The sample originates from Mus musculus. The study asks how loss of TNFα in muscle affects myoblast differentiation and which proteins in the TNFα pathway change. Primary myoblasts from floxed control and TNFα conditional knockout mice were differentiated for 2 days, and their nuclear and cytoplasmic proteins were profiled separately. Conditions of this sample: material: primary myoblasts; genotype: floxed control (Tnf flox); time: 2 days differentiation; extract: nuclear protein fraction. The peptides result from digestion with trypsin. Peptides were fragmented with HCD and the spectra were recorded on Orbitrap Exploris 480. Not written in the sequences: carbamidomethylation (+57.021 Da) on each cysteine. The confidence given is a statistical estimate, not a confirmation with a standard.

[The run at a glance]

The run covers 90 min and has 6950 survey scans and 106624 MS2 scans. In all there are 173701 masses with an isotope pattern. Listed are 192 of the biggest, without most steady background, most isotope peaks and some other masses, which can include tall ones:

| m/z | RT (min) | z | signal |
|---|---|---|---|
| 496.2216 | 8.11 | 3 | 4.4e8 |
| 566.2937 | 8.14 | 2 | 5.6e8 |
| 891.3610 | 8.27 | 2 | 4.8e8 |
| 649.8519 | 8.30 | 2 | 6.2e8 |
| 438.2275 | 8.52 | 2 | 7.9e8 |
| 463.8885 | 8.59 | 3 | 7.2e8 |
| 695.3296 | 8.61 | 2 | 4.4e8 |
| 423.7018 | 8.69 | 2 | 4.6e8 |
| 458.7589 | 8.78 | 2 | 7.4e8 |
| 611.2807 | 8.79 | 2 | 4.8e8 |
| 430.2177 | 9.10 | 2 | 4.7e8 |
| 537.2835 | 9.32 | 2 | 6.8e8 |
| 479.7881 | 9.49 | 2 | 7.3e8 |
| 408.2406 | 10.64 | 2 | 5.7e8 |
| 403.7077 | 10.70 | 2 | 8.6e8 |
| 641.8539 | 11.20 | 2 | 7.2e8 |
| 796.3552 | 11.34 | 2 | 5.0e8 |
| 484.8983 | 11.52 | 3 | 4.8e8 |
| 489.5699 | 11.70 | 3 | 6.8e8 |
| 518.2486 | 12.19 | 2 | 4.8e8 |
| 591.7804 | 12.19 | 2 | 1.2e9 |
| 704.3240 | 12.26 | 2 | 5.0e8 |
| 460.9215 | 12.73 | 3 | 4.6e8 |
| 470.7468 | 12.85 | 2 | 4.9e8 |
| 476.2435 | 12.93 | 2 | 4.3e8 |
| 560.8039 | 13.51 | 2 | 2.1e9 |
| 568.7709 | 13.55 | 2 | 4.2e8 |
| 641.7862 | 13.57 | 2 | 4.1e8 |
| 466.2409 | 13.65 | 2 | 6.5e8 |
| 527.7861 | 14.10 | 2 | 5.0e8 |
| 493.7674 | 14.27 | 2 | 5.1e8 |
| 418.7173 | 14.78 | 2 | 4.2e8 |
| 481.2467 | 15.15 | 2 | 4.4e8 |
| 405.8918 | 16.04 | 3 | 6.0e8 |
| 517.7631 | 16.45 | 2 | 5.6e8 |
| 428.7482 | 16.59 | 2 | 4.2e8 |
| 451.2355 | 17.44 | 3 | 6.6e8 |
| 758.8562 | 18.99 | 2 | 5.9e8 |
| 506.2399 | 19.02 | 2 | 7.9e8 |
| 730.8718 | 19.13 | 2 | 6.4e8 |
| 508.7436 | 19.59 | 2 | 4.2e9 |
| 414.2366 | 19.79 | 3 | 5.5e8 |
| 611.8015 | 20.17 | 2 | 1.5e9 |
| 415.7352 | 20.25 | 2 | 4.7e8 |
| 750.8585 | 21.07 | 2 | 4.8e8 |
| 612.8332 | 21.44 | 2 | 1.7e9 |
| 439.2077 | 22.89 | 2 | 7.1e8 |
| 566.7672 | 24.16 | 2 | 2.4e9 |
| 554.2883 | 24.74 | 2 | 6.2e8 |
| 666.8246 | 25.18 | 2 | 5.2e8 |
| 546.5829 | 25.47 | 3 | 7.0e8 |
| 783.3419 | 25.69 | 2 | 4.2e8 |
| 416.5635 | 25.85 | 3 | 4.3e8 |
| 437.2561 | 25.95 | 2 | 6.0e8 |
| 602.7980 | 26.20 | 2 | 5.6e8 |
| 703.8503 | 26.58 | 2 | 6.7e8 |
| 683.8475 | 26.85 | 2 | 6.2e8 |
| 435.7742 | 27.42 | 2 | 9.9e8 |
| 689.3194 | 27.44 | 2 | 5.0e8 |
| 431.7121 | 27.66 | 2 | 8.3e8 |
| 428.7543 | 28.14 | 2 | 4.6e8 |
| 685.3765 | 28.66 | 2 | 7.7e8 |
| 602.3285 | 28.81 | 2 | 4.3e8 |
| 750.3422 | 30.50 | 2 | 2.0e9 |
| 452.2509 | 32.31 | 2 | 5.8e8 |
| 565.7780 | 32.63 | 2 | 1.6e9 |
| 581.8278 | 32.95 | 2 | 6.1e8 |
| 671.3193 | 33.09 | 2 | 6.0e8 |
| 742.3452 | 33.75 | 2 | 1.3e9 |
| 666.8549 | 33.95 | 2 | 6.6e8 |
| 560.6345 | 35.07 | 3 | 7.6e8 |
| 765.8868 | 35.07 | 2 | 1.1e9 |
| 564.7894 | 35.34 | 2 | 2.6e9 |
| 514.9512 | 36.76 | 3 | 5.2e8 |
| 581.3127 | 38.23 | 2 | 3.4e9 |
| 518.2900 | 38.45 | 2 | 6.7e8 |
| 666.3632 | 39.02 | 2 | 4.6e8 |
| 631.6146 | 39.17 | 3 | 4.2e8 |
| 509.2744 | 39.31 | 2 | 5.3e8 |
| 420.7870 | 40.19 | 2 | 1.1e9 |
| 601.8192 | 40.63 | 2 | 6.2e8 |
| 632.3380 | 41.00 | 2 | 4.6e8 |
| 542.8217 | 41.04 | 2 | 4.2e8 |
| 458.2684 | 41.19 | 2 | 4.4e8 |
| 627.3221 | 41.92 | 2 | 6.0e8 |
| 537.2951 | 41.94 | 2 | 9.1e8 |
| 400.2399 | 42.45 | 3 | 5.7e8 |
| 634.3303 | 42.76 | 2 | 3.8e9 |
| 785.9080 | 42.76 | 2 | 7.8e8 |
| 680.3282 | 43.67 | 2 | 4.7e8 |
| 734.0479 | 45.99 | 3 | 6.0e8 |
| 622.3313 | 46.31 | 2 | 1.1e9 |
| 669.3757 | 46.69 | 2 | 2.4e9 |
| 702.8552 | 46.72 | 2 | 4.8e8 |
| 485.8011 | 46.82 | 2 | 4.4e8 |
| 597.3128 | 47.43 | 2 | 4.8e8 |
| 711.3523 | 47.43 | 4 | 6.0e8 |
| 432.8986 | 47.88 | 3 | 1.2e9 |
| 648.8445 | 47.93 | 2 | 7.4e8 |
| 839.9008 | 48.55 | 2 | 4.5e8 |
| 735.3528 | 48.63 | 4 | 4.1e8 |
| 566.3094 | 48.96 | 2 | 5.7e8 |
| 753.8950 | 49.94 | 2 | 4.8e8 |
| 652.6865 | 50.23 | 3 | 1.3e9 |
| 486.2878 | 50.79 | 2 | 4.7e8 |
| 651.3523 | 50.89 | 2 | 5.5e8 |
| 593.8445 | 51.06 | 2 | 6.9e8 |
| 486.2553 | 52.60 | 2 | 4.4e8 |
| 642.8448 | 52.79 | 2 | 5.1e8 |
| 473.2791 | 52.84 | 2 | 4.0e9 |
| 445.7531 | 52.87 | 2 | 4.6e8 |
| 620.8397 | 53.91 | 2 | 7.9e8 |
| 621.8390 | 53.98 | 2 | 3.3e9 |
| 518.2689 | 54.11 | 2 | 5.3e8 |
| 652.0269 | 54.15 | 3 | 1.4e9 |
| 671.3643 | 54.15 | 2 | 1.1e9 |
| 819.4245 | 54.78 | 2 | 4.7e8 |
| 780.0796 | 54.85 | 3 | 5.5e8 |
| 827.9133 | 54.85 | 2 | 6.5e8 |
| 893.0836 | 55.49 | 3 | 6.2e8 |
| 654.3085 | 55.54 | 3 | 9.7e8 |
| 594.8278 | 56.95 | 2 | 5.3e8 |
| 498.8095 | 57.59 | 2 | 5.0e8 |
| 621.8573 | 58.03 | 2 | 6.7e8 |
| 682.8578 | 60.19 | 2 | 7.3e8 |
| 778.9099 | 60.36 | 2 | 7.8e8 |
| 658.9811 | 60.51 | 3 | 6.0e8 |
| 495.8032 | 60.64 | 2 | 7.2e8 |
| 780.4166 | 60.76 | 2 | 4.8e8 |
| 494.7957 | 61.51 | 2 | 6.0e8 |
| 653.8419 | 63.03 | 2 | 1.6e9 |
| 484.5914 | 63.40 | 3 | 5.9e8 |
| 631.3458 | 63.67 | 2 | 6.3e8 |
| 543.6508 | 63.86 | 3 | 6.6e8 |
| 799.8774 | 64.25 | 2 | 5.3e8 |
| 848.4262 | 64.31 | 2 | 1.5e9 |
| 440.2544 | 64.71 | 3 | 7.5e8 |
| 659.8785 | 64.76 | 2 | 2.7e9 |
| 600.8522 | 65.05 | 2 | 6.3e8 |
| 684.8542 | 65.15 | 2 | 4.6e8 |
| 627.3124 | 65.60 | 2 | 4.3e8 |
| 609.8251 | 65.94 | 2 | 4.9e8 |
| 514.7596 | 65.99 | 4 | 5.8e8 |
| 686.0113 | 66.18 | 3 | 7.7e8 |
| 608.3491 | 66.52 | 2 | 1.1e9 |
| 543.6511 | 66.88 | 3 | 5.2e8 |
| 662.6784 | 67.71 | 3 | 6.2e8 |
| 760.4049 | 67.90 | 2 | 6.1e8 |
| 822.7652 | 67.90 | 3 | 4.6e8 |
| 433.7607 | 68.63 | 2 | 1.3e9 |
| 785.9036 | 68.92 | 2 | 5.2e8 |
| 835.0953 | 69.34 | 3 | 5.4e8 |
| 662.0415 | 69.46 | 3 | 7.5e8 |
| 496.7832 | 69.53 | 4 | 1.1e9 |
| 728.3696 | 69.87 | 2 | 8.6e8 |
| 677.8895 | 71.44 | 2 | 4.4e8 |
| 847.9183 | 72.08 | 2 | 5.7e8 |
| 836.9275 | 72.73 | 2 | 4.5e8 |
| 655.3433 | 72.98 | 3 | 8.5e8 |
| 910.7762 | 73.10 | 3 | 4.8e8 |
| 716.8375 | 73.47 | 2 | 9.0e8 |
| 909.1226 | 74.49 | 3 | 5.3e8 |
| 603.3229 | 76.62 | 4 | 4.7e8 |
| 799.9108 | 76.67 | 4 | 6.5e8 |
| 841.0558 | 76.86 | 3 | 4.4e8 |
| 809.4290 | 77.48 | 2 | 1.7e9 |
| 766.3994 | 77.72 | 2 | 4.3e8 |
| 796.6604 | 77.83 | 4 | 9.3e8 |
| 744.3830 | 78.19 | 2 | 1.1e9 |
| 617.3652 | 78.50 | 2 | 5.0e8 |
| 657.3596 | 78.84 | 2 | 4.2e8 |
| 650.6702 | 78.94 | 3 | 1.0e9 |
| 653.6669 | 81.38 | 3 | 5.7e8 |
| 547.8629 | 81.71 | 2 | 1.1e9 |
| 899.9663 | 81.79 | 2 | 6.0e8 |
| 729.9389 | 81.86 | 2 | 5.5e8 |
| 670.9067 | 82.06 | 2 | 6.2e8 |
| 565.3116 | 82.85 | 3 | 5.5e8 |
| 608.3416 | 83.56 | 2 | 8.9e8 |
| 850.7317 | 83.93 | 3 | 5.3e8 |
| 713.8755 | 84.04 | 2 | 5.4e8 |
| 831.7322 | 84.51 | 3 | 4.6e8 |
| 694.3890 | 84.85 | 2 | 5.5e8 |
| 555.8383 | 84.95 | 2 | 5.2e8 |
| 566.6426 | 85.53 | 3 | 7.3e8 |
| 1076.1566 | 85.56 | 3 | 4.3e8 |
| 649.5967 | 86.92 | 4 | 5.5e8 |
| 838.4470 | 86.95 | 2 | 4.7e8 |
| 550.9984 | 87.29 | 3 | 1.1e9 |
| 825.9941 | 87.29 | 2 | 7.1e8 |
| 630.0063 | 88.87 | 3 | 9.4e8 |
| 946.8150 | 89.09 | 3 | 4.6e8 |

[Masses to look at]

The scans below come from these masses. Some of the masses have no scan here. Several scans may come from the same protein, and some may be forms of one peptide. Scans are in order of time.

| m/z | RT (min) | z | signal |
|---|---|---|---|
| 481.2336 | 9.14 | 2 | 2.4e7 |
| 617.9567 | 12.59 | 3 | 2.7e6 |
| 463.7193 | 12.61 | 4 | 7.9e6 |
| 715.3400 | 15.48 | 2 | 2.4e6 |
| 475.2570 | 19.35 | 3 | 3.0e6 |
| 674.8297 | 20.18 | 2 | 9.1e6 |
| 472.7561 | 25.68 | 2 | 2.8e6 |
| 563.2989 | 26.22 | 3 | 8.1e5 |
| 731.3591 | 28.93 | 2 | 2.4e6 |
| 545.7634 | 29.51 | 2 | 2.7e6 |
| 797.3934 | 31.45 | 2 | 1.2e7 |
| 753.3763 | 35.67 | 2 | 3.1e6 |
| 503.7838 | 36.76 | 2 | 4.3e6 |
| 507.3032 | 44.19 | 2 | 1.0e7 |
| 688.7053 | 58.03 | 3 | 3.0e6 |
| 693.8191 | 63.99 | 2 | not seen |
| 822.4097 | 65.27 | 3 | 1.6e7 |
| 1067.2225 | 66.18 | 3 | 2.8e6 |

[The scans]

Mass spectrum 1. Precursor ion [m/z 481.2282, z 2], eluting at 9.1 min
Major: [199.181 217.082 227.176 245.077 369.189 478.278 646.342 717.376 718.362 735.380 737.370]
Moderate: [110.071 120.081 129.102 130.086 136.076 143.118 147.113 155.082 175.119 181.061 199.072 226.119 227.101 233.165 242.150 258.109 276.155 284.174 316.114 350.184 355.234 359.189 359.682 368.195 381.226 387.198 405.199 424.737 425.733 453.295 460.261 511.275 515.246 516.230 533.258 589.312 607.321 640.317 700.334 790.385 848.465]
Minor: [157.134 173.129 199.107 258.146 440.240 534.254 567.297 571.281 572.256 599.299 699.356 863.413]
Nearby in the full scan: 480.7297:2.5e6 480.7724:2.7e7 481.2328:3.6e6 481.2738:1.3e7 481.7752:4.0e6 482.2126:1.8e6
Candidate: DEALQEEK (very strong, 99%)
From: Golgin B1 (Golgb1, E9QAH1)
Peak identities: 147.113 [y_1 +K], 276.155 [y_2 +E], 405.199 [y_3 +E], 533.258 [y_4 +Q], 646.342 [y_5 +L], 717.376 [y_6 +A], 359.189 [y_6^2], 245.077 [b_2 +DE], 316.114 [b_3 +A], 129.102 [y_1-H2O], 130.086 [y_1-NH3], 258.146 [y_2-H2O], 515.246 [y_4-H2O], 516.230 [y_4-NH3], 350.184 [y_6-H2O^2], 217.082 [a_2]
Likely interfering peptide: IIQEPPHK [z=2] - 227.176 [b_2], 284.174 [y_2], 355.234 [b_3], 381.226 [y_3], 478.278 [y_4], 607.321 [y_5], 735.380 [y_6], 848.465 [y_7]

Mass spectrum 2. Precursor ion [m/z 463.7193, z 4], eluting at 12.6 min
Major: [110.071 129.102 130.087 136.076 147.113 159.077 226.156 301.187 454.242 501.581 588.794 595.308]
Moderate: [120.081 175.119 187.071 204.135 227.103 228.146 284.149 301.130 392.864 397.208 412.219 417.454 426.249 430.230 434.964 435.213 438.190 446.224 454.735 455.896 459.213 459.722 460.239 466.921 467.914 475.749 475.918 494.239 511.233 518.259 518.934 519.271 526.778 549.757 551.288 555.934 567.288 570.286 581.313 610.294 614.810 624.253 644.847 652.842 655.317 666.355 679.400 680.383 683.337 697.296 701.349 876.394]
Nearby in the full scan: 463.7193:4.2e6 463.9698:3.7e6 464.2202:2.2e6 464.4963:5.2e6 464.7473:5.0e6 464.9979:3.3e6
Candidate: DAYHHLQGQFHEQNK (very strong, 99%)
From: Golgin B1 (Golgb1, E9QAH1)
Peak identities: 147.113 [y_1 +K], 518.259 [y_4 +EQN], 655.317 [y_5 +H], 494.239 [y_8^2 +GQF], 614.810 [y_10^2 +LQ], 683.337 [y_11^2 +H], 455.896 [y_11^3], 501.581 [y_12^3 +H], 555.934 [y_13^3 +Y], 434.964 [y_14^4 +A], 187.071 [b_2 +DA], 624.253 [b_5 +YHH], 129.102 [y_1-H2O], 130.087 [y_1-NH3], 549.757 [y_9-NH3^2], 159.077 [a_2], 459.213 [p-H2O^4], 438.190 [internal YHH], 110.071 [H immonium], 120.081 [F immonium], 136.076 [Y immonium], 435.213 [y_14^4 M+1]
Likely interfering peptide: RAPEPKPEFHVHEPGK [z=4] - 204.135 [y_2], 228.146 [b_2], 301.187 [y_3], 430.230 [y_4], 454.242 [b_4], 567.288 [y_5], 666.355 [y_6]

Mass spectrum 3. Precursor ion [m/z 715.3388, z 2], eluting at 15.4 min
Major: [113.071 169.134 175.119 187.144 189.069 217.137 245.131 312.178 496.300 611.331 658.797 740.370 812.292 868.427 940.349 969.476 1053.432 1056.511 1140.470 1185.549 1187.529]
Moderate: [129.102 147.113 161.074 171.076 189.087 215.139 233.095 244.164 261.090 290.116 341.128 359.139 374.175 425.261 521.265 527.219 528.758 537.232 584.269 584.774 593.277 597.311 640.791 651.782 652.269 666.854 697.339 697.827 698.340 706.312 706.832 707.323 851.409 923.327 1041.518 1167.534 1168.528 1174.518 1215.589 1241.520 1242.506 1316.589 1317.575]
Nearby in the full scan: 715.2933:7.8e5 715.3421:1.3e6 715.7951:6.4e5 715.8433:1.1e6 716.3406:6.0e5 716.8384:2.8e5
Candidate: IMESTQEDALHR (very strong, 99%)
From: Golgin B1 (Golgb1, E9QAH1)
Peak identities: 175.119 [y_1 +R], 312.178 [y_2 +H], 425.261 [y_3 +L], 496.300 [y_4 +A], 611.331 [y_5 +D], 740.370 [y_6 +E], 868.427 [y_7 +Q], 969.476 [y_8 +T], 1056.511 [y_9 +S], 528.758 [y_9^2], 1185.549 [y_10 +E], 593.277 [y_10^2], 1316.589 [y_11 +M], 658.797 [y_11^2], 245.131 [b_2 +IM], 374.175 [b_3 +E], 851.409 [y_7-NH3], 1167.534 [y_10-H2O], 1168.528 [y_10-NH3], 584.269 [y_10-H2O^2], 217.137 [a_2], 706.832 [p-NH3^2], 171.076 [internal ST-H2O], 189.087 [internal ST], 233.095 [internal ME-CO], 261.090 [internal ME], 584.774 [y_10-H2O^2 M+1]

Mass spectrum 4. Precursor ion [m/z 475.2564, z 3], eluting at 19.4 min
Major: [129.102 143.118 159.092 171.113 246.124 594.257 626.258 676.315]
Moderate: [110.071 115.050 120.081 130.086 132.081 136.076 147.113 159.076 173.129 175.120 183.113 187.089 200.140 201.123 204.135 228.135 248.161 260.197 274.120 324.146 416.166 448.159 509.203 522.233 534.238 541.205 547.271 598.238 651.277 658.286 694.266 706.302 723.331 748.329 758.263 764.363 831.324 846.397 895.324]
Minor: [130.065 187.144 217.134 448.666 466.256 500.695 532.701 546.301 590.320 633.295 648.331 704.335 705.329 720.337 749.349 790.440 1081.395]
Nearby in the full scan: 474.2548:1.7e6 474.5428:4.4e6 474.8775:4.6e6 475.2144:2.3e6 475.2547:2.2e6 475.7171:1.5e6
Candidate: unidentified

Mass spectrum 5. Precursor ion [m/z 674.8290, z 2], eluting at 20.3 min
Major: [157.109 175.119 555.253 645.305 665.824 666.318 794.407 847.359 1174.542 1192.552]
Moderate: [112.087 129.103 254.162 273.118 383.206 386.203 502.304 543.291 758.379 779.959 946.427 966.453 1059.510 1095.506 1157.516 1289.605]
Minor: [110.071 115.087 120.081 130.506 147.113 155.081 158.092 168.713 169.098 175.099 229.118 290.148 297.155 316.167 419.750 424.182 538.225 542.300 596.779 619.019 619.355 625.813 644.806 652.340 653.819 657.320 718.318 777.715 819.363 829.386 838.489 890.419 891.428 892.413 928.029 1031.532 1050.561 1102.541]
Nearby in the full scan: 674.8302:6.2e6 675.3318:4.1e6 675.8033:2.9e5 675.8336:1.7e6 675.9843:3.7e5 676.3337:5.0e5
Candidate: RPEGDYEVLDR (very strong, 99%)
From: Golgin B1 (Golgb1, E9QAH1)
Peak identities: 175.119 [y_1 +R], 290.148 [y_2 +D], 502.304 [y_4 +VL], 794.407 [y_6 +YE], 966.453 [y_8 +GD], 1095.506 [y_9 +E], 1192.552 [y_10 +P], 596.779 [y_10^2], 254.162 [b_2 +RP], 383.206 [b_3 +E], 555.253 [b_5 +GD], 718.318 [b_6 +Y], 847.359 [b_7 +E], 424.182 [b_7^2], 946.427 [b_8 +V], 1059.510 [b_9 +L], 1174.542 [b_10 +D], 157.109 [y_1-H2O], 158.092 [y_1-NH3], 273.118 [y_2-NH3], 386.203 [y_3-NH3], 891.428 [y_7-H2O], 892.413 [y_7-NH3], 538.225 [b_5-NH3], 1157.516 [b_10-NH3], 819.363 [a_7], 665.824 [p-H2O^2], 666.318 [p-NH3^2], 229.118 [internal EV], 112.087 [R-NH3 immonium]

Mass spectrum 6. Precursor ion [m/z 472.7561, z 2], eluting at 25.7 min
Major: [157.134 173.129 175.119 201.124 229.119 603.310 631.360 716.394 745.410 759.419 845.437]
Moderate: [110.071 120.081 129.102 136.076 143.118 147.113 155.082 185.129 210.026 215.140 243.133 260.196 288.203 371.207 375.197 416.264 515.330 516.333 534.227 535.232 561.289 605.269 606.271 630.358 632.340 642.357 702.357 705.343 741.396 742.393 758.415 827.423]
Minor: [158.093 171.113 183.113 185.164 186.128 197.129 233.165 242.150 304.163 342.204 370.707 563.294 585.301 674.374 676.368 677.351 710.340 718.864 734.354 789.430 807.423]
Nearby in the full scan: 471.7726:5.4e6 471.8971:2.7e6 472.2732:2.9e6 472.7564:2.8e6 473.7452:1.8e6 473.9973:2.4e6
Candidate: VELEVAER (very strong, 99%)
From: Golgin B1 (Golgb1, E9QAH1)
Peak identities: 175.119 [y_1 +R], 304.163 [y_2 +E], 375.197 [y_3 +A], 603.310 [y_5 +EV], 716.394 [y_6 +L], 845.437 [y_7 +E], 229.119 [b_2 +VE], 342.204 [b_3 +L], 158.093 [y_1-NH3], 585.301 [y_5-H2O], 827.423 [y_7-H2O], 201.124 [a_2]
Likely interfering peptide: ALQDVQIR [z=2] - 185.129 [b_2], 288.203 [y_2], 416.264 [y_3], 515.330 [y_4], 630.358 [y_5], 758.415 [y_6]

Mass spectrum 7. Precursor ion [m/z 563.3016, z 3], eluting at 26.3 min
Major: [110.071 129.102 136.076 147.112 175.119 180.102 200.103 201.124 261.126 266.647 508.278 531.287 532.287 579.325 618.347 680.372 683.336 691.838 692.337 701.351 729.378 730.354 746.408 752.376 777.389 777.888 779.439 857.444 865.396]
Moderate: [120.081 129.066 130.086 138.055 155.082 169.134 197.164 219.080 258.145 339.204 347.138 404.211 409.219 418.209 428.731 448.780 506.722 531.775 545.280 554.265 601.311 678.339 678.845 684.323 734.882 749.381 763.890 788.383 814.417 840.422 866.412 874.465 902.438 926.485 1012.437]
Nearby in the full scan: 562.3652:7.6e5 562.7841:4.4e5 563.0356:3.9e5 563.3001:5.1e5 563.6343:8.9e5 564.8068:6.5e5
Candidate: QKDVETLQQTIQEK (strong, 90%)
From: Golgin B1 (Golgb1, E9QAH1)
Peak identities: 147.112 [y_1 +K], 404.211 [y_3 +QE], 618.347 [y_5 +TI], 746.408 [y_6 +Q], 874.465 [y_7 +Q], 701.351 [b_6], 814.417 [b_7 +L], 129.102 [y_1-H2O], 130.086 [y_1-NH3], 258.145 [y_2-H2O], 601.311 [y_5-NH3], 729.378 [y_6-NH3], 857.444 [y_7-NH3], 428.731 [y_7-H2O^2], 120.081 [b_2-H2O^2], 683.336 [b_6-H2O], 684.323 [b_6-NH3]
Likely interfering peptide: GAAM(ox)VTAVAYR [z=2] - 129.066 [b_2], 175.119 [y_1], 200.103 [b_3], 347.138 [b_4], 409.219 [y_3], 579.325 [y_5], 680.372 [y_6], 779.439 [y_7], 926.485 [y_8]

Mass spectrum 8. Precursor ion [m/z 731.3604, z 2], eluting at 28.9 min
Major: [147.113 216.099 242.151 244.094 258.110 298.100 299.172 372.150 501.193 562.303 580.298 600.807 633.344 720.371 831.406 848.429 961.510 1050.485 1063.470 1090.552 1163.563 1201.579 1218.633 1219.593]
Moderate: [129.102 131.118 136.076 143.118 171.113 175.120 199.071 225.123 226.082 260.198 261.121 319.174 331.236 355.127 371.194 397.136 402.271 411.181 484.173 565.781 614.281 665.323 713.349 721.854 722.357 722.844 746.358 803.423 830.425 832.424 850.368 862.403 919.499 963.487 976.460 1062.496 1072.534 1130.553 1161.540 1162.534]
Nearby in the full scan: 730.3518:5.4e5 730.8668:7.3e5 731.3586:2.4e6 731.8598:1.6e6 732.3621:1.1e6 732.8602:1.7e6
Candidate: NEQELQSACAALK (strong, 90%)
From: Golgin B1 (Golgb1, E9QAH1)
Peak identities: 147.113 [y_1 +K], 260.198 [y_2 +L], 331.236 [y_3 +A], 402.271 [y_4 +A], 562.303 [y_5 +C], 633.344 [y_6 +A], 720.371 [y_7 +S], 848.429 [y_8 +Q], 961.510 [y_9 +L], 1090.552 [y_10 +E], 1218.633 [y_11 +Q], 244.094 [b_2 +NE], 372.150 [b_3 +Q], 501.193 [b_4 +E], 614.281 [b_5 +L], 129.102 [y_1-H2O], 830.425 [y_8-H2O], 831.406 [y_8-NH3], 1072.534 [y_10-H2O], 1201.579 [y_11-NH3], 600.807 [y_11-H2O^2], 665.323 [y_12-H2O^2], 226.082 [b_2-H2O], 355.127 [b_3-NH3], 484.173 [b_4-NH3], 216.099 [a_2], 722.357 [p-H2O^2], 722.844 [p-NH3^2], 242.151 [internal LQ], 258.110 [internal EQ], 371.194 [internal QEL]

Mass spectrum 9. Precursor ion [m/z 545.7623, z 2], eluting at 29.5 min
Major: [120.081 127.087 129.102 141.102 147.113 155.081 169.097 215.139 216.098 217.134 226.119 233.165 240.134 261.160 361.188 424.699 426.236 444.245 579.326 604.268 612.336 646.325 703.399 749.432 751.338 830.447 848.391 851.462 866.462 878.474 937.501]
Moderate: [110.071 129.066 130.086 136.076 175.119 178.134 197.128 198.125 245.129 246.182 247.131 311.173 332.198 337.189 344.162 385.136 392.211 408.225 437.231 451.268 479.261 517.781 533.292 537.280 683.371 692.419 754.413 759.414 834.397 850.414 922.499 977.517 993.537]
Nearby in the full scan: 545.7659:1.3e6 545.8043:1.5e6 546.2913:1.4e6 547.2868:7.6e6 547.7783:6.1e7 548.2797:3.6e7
Candidate: EIPFGENER (very strong, 98%)
From: Golgin B1 (Golgb1, E9QAH1)
Peak identities: 175.119 [y_1 +R], 604.268 [y_5], 751.338 [y_6 +F], 848.391 [y_7 +P], 424.699 [y_7^2], 215.139 [a_2], 120.081 [F immonium]
Likely interfering peptide: GPAYGLSAEVK [z=2] - 147.113 [y_1], 155.081 [b_2], 226.119 [b_3], 246.182 [y_2], 533.292 [y_5], 703.399 [y_7], 866.462 [y_8], 937.501 [y_9]

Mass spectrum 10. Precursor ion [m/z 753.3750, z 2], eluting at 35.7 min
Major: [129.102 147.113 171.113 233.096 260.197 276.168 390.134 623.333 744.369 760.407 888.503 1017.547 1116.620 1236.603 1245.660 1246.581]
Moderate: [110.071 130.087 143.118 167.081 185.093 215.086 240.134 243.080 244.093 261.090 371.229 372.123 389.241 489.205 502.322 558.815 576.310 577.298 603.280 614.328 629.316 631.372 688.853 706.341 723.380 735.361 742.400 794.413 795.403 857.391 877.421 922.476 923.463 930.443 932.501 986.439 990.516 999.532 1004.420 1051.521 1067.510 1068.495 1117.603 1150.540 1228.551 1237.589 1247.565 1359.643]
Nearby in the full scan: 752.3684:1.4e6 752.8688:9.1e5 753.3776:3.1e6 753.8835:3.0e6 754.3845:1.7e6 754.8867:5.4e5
Candidate: EMEVEKEELELK (very strong, 99%)
From: Golgin B1 (Golgb1, E9QAH1)
Peak identities: 147.113 [y_1 +K], 260.197 [y_2 +L], 389.241 [y_3 +E], 502.322 [y_4 +L], 631.372 [y_5 +E], 760.407 [y_6 +E], 888.503 [y_7 +K], 1017.547 [y_8 +E], 1116.620 [y_9 +V], 558.815 [y_9^2], 1245.660 [y_10 +E], 623.333 [y_10^2], 688.853 [y_11^2 +M], 261.090 [b_2 +EM], 390.134 [b_3 +E], 489.205 [b_4 +V], 1004.420 [b_8], 1359.643 [b_11 +LEL], 129.102 [y_1-H2O], 130.087 [y_1-NH3], 371.229 [y_3-H2O], 742.400 [y_6-H2O], 999.532 [y_8-H2O], 243.080 [b_2-H2O], 372.123 [b_3-H2O], 1228.551 [b_10-H2O], 233.096 [a_2], 744.369 [p-H2O^2]
Likely interfering peptide: VAVGQEQAFSVNTR [z=2] - 171.113 [b_2], 276.168 [y_2], 576.310 [y_5], 723.380 [y_6], 794.413 [y_7], 922.476 [y_8], 1051.521 [y_9], 1236.603 [y_11]

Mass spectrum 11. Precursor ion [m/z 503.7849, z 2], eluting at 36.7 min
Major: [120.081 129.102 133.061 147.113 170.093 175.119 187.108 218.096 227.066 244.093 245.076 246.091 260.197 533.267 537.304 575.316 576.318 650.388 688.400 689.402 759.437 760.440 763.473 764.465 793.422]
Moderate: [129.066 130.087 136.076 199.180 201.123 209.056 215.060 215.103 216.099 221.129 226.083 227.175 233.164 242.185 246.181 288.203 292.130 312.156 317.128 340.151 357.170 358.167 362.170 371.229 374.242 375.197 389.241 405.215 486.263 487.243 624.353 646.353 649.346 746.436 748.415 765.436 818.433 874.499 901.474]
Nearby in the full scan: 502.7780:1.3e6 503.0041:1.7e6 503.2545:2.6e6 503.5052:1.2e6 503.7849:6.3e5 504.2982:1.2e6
Candidate: DQLLYQVK (very strong, 99%)
From: Golgin B1 (Golgb1, E9QAH1)
Peak identities: 147.113 [y_1 +K], 246.181 [y_2 +V], 374.242 [y_3 +Q], 537.304 [y_4 +Y], 650.388 [y_5 +L], 763.473 [y_6 +L], 244.093 [b_2 +DQ], 129.102 [y_1-H2O], 130.087 [y_1-NH3], 874.499 [y_7-NH3], 226.083 [b_2-H2O], 227.066 [b_2-NH3], 340.151 [b_3-NH3], 216.099 [a_2], 405.215 [internal LYQ], 136.076 [Y immonium]

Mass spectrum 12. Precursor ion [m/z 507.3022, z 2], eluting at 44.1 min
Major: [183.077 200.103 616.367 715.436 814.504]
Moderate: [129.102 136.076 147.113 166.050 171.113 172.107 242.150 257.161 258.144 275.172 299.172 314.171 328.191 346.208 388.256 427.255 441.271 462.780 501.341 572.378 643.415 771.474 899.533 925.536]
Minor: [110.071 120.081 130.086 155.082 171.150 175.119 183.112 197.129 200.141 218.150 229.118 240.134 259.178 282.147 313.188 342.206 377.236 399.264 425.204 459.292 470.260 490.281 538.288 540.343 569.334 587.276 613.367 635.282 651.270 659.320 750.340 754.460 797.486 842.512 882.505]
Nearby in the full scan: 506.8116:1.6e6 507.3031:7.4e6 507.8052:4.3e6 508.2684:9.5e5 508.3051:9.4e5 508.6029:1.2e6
Candidate: AQVVDLLQK (very strong, 98%)
From: Golgin B1 (Golgb1, E9QAH1)
Peak identities: 147.113 [y_1 +K], 275.172 [y_2 +Q], 388.256 [y_3 +L], 501.341 [y_4 +L], 616.367 [y_5 +D], 715.436 [y_6 +V], 814.504 [y_7 +V], 200.103 [b_2 +AQ], 299.172 [b_3 +V], 129.102 [y_1-H2O], 130.086 [y_1-NH3], 257.161 [y_2-H2O], 258.144 [y_2-NH3], 925.536 [y_8-NH3], 462.780 [y_8-H2O^2], 183.077 [b_2-NH3], 282.147 [b_3-NH3], 172.107 [a_2], 229.118 [internal DL], 314.171 [internal VVD], 427.255 [internal VVDL], 441.271 [internal VDLL], 470.260 [internal DLLQ]
Likely interfering peptide: LGAQALLGAAK [z=2] - 171.113 [b_2], 218.150 [y_2], 242.150 [b_3], 346.208 [y_4], 459.292 [y_5], 572.378 [y_6], 643.415 [y_7], 771.474 [y_8], 842.512 [y_9], 899.533 [y_10]

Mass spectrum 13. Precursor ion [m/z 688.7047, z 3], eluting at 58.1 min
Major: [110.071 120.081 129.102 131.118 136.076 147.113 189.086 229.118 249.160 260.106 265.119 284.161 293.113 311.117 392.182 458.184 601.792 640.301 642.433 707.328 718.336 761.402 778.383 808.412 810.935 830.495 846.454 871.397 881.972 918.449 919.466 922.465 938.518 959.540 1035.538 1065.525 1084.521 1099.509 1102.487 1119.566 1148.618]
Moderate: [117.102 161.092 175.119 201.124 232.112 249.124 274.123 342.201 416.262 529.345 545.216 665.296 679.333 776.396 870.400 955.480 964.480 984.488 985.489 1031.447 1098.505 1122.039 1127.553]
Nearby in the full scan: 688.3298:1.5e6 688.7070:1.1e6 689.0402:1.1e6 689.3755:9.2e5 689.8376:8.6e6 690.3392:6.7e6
Candidate: STLAAVTEERDQLLYQVK (strong, 90%)
From: Golgin B1 (Golgb1, E9QAH1)
Peak identities: 147.113 [y_1 +K], 761.402 [y_12^2], 810.935 [y_13^2 +V], 846.454 [y_14^2 +A], 881.972 [y_15^2 +A], 938.518 [y_16^2 +L], 189.086 [b_2 +ST], 129.102 [y_1-H2O], 284.161 [b_3-H2O], 161.092 [a_2], 136.076 [Y immonium]

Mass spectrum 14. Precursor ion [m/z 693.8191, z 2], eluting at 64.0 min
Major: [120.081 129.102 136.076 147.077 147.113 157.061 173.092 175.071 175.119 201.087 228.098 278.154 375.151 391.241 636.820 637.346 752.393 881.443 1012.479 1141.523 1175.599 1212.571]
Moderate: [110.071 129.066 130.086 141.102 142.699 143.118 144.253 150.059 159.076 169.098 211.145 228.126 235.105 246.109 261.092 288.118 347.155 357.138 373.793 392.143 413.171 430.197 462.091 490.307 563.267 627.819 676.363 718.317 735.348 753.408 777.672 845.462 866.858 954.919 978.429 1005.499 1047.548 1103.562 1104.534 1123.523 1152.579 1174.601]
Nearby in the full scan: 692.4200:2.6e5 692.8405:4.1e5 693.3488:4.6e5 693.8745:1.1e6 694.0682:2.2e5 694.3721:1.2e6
Candidate: SSAEMEDFVLMK (very strong, 99%)
From: Golgin B1 (Golgb1, E9QAH1)
Peak identities: 147.113 [y_1 +K], 278.154 [y_2 +M], 391.241 [y_3 +L], 490.307 [y_4 +V], 752.393 [y_6 +DF], 881.443 [y_7 +E], 1012.479 [y_8 +M], 1141.523 [y_9 +E], 1212.571 [y_10 +A], 175.071 [b_2 +SS], 246.109 [b_3 +A], 375.151 [b_4 +E], 129.102 [y_1-H2O], 130.086 [y_1-NH3], 1123.523 [y_9-H2O], 157.061 [b_2-H2O], 228.098 [b_3-H2O], 357.138 [b_4-H2O], 147.077 [a_2], 347.155 [a_4], 159.076 [internal SA], 173.092 [internal AE-CO], 201.087 [internal AE], 261.092 [internal EM], 288.118 [internal SAE], 392.143 [internal EDF], 120.081 [F immonium]

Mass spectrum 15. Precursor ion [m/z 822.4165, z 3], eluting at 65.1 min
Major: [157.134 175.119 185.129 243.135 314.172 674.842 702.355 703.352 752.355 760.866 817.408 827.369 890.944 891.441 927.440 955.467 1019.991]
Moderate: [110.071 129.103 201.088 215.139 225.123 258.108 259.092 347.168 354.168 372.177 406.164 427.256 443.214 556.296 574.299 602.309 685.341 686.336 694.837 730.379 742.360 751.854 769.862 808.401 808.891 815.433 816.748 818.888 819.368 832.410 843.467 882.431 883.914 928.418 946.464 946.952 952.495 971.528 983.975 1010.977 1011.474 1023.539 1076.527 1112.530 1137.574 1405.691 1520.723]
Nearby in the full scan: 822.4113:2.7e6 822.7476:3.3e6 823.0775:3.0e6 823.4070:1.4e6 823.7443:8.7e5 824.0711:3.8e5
Candidate: KLSFHNLQEEMHQLQGQLER (strong, 85%); another sequence or form (very weak, 15%)
From: Golgin B1 (Golgb1, E9QAH1)
Peak identities: 175.119 [y_1 +R], 730.379 [y_6], 843.467 [y_7 +L], 971.528 [y_8 +Q], 1112.530 [y_18^2], 816.748 [p-NH3^3], 110.071 [H immonium]

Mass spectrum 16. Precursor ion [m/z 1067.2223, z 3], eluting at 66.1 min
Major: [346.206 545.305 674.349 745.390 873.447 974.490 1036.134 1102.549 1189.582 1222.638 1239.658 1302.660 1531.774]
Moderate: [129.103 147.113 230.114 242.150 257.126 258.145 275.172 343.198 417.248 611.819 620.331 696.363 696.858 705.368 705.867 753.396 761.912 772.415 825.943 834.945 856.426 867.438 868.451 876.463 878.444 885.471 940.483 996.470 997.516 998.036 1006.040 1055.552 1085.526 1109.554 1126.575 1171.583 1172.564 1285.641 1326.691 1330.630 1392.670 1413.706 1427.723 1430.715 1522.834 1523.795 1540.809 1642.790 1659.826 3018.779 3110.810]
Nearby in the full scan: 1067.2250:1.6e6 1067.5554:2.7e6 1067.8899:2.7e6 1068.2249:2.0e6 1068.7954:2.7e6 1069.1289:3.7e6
Candidate: QQLQEKEELISTLQTQLSQTQAEQAAQK (very strong, 99%)
From: Golgin B1 (Golgb1, E9QAH1)
Peak identities: 147.113 [y_1 +K], 275.172 [y_2 +Q], 346.206 [y_3 +A], 417.248 [y_4 +A], 545.305 [y_5 +Q], 674.349 [y_6 +E], 745.390 [y_7 +A], 873.447 [y_8 +Q], 974.490 [y_9 +T], 1102.549 [y_10 +Q], 1189.582 [y_11 +S], 1302.660 [y_12 +L], 1430.715 [y_13 +Q], 1531.774 [y_14 +T], 1659.826 [y_15 +Q], 257.126 [b_2 +QQ], 1126.575 [b_9], 1239.658 [b_10 +I], 620.331 [b_10^2], 1326.691 [b_11 +S], 1427.723 [b_12 +T], 1540.809 [b_13 +L], 834.945 [b_14^2 +Q], 885.471 [b_15^2 +T], 1006.040 [b_17^2 +QL], 129.103 [y_1-H2O], 258.145 [y_2-NH3], 856.426 [y_8-NH3], 1085.526 [y_10-NH3], 1171.583 [y_11-H2O], 1172.564 [y_11-NH3], 1285.641 [y_12-NH3], 1413.706 [y_13-NH3], 1642.790 [y_15-NH3], 878.444 [y_16-NH3^2], 996.470 [b_8-NH3], 1109.554 [b_9-NH3], 1222.638 [b_10-NH3], 611.819 [b_10-NH3^2], 705.368 [b_12-H2O^2], 705.867 [b_12-NH3^2], 1522.834 [b_13-H2O], 1523.795 [b_13-NH3], 761.912 [b_13-H2O^2], 825.943 [b_14-H2O^2], 876.463 [b_15-H2O^2], 940.483 [b_16-H2O^2], 997.516 [b_17-NH3^2], 230.114 [internal QT], 242.150 [internal QL], 343.198 [internal TLQ]

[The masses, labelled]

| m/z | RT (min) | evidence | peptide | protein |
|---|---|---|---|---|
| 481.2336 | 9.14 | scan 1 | DEALQEEK | Golgb1 |
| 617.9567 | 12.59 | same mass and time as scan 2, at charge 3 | DAYHHLQGQFHEQNK | Golgb1 |
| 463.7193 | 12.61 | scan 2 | DAYHHLQGQFHEQNK | Golgb1 |
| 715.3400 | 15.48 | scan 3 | IMESTQEDALHR | Golgb1 |
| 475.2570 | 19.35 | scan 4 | not assigned | - |
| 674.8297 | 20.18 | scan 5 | RPEGDYEVLDR | Golgb1 |
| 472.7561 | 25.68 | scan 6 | VELEVAER | Golgb1 |
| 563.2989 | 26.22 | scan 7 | QKDVETLQQTIQEK | Golgb1 |
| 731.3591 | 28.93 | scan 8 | NEQELQSACAALK | Golgb1 |
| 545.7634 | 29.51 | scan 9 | EIPFGENER | Golgb1 |
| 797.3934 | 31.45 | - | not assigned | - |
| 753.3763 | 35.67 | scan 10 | EMEVEKEELELK | Golgb1 |
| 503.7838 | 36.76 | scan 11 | DQLLYQVK | Golgb1 |
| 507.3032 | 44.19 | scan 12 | AQVVDLLQK | Golgb1 |
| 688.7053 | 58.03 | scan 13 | STLAAVTEERDQLLYQVK | Golgb1 |
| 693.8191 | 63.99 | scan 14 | SSAEMEDFVLMK | Golgb1 |
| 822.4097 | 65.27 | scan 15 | KLSFHNLQEEMHQLQGQLER | Golgb1 |
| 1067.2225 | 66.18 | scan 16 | QQLQEKEELISTLQTQLSQTQAEQAAQK | Golgb1 |

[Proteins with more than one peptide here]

- Scans 1, 2, 3, 5, 6, 7, 8, 9, 10, 11, 12, 13, 14, 15 and 16: 15 peptides of Golgin B1 (Golgb1, E9QAH1). These scans cover residues 45-56, 82-89, 181-220, 239-247, 291-318, 354-366, 553-563, 697-714, 846-859, 979-987, 1163-1177 and 1261-1272 of its 3197 residues.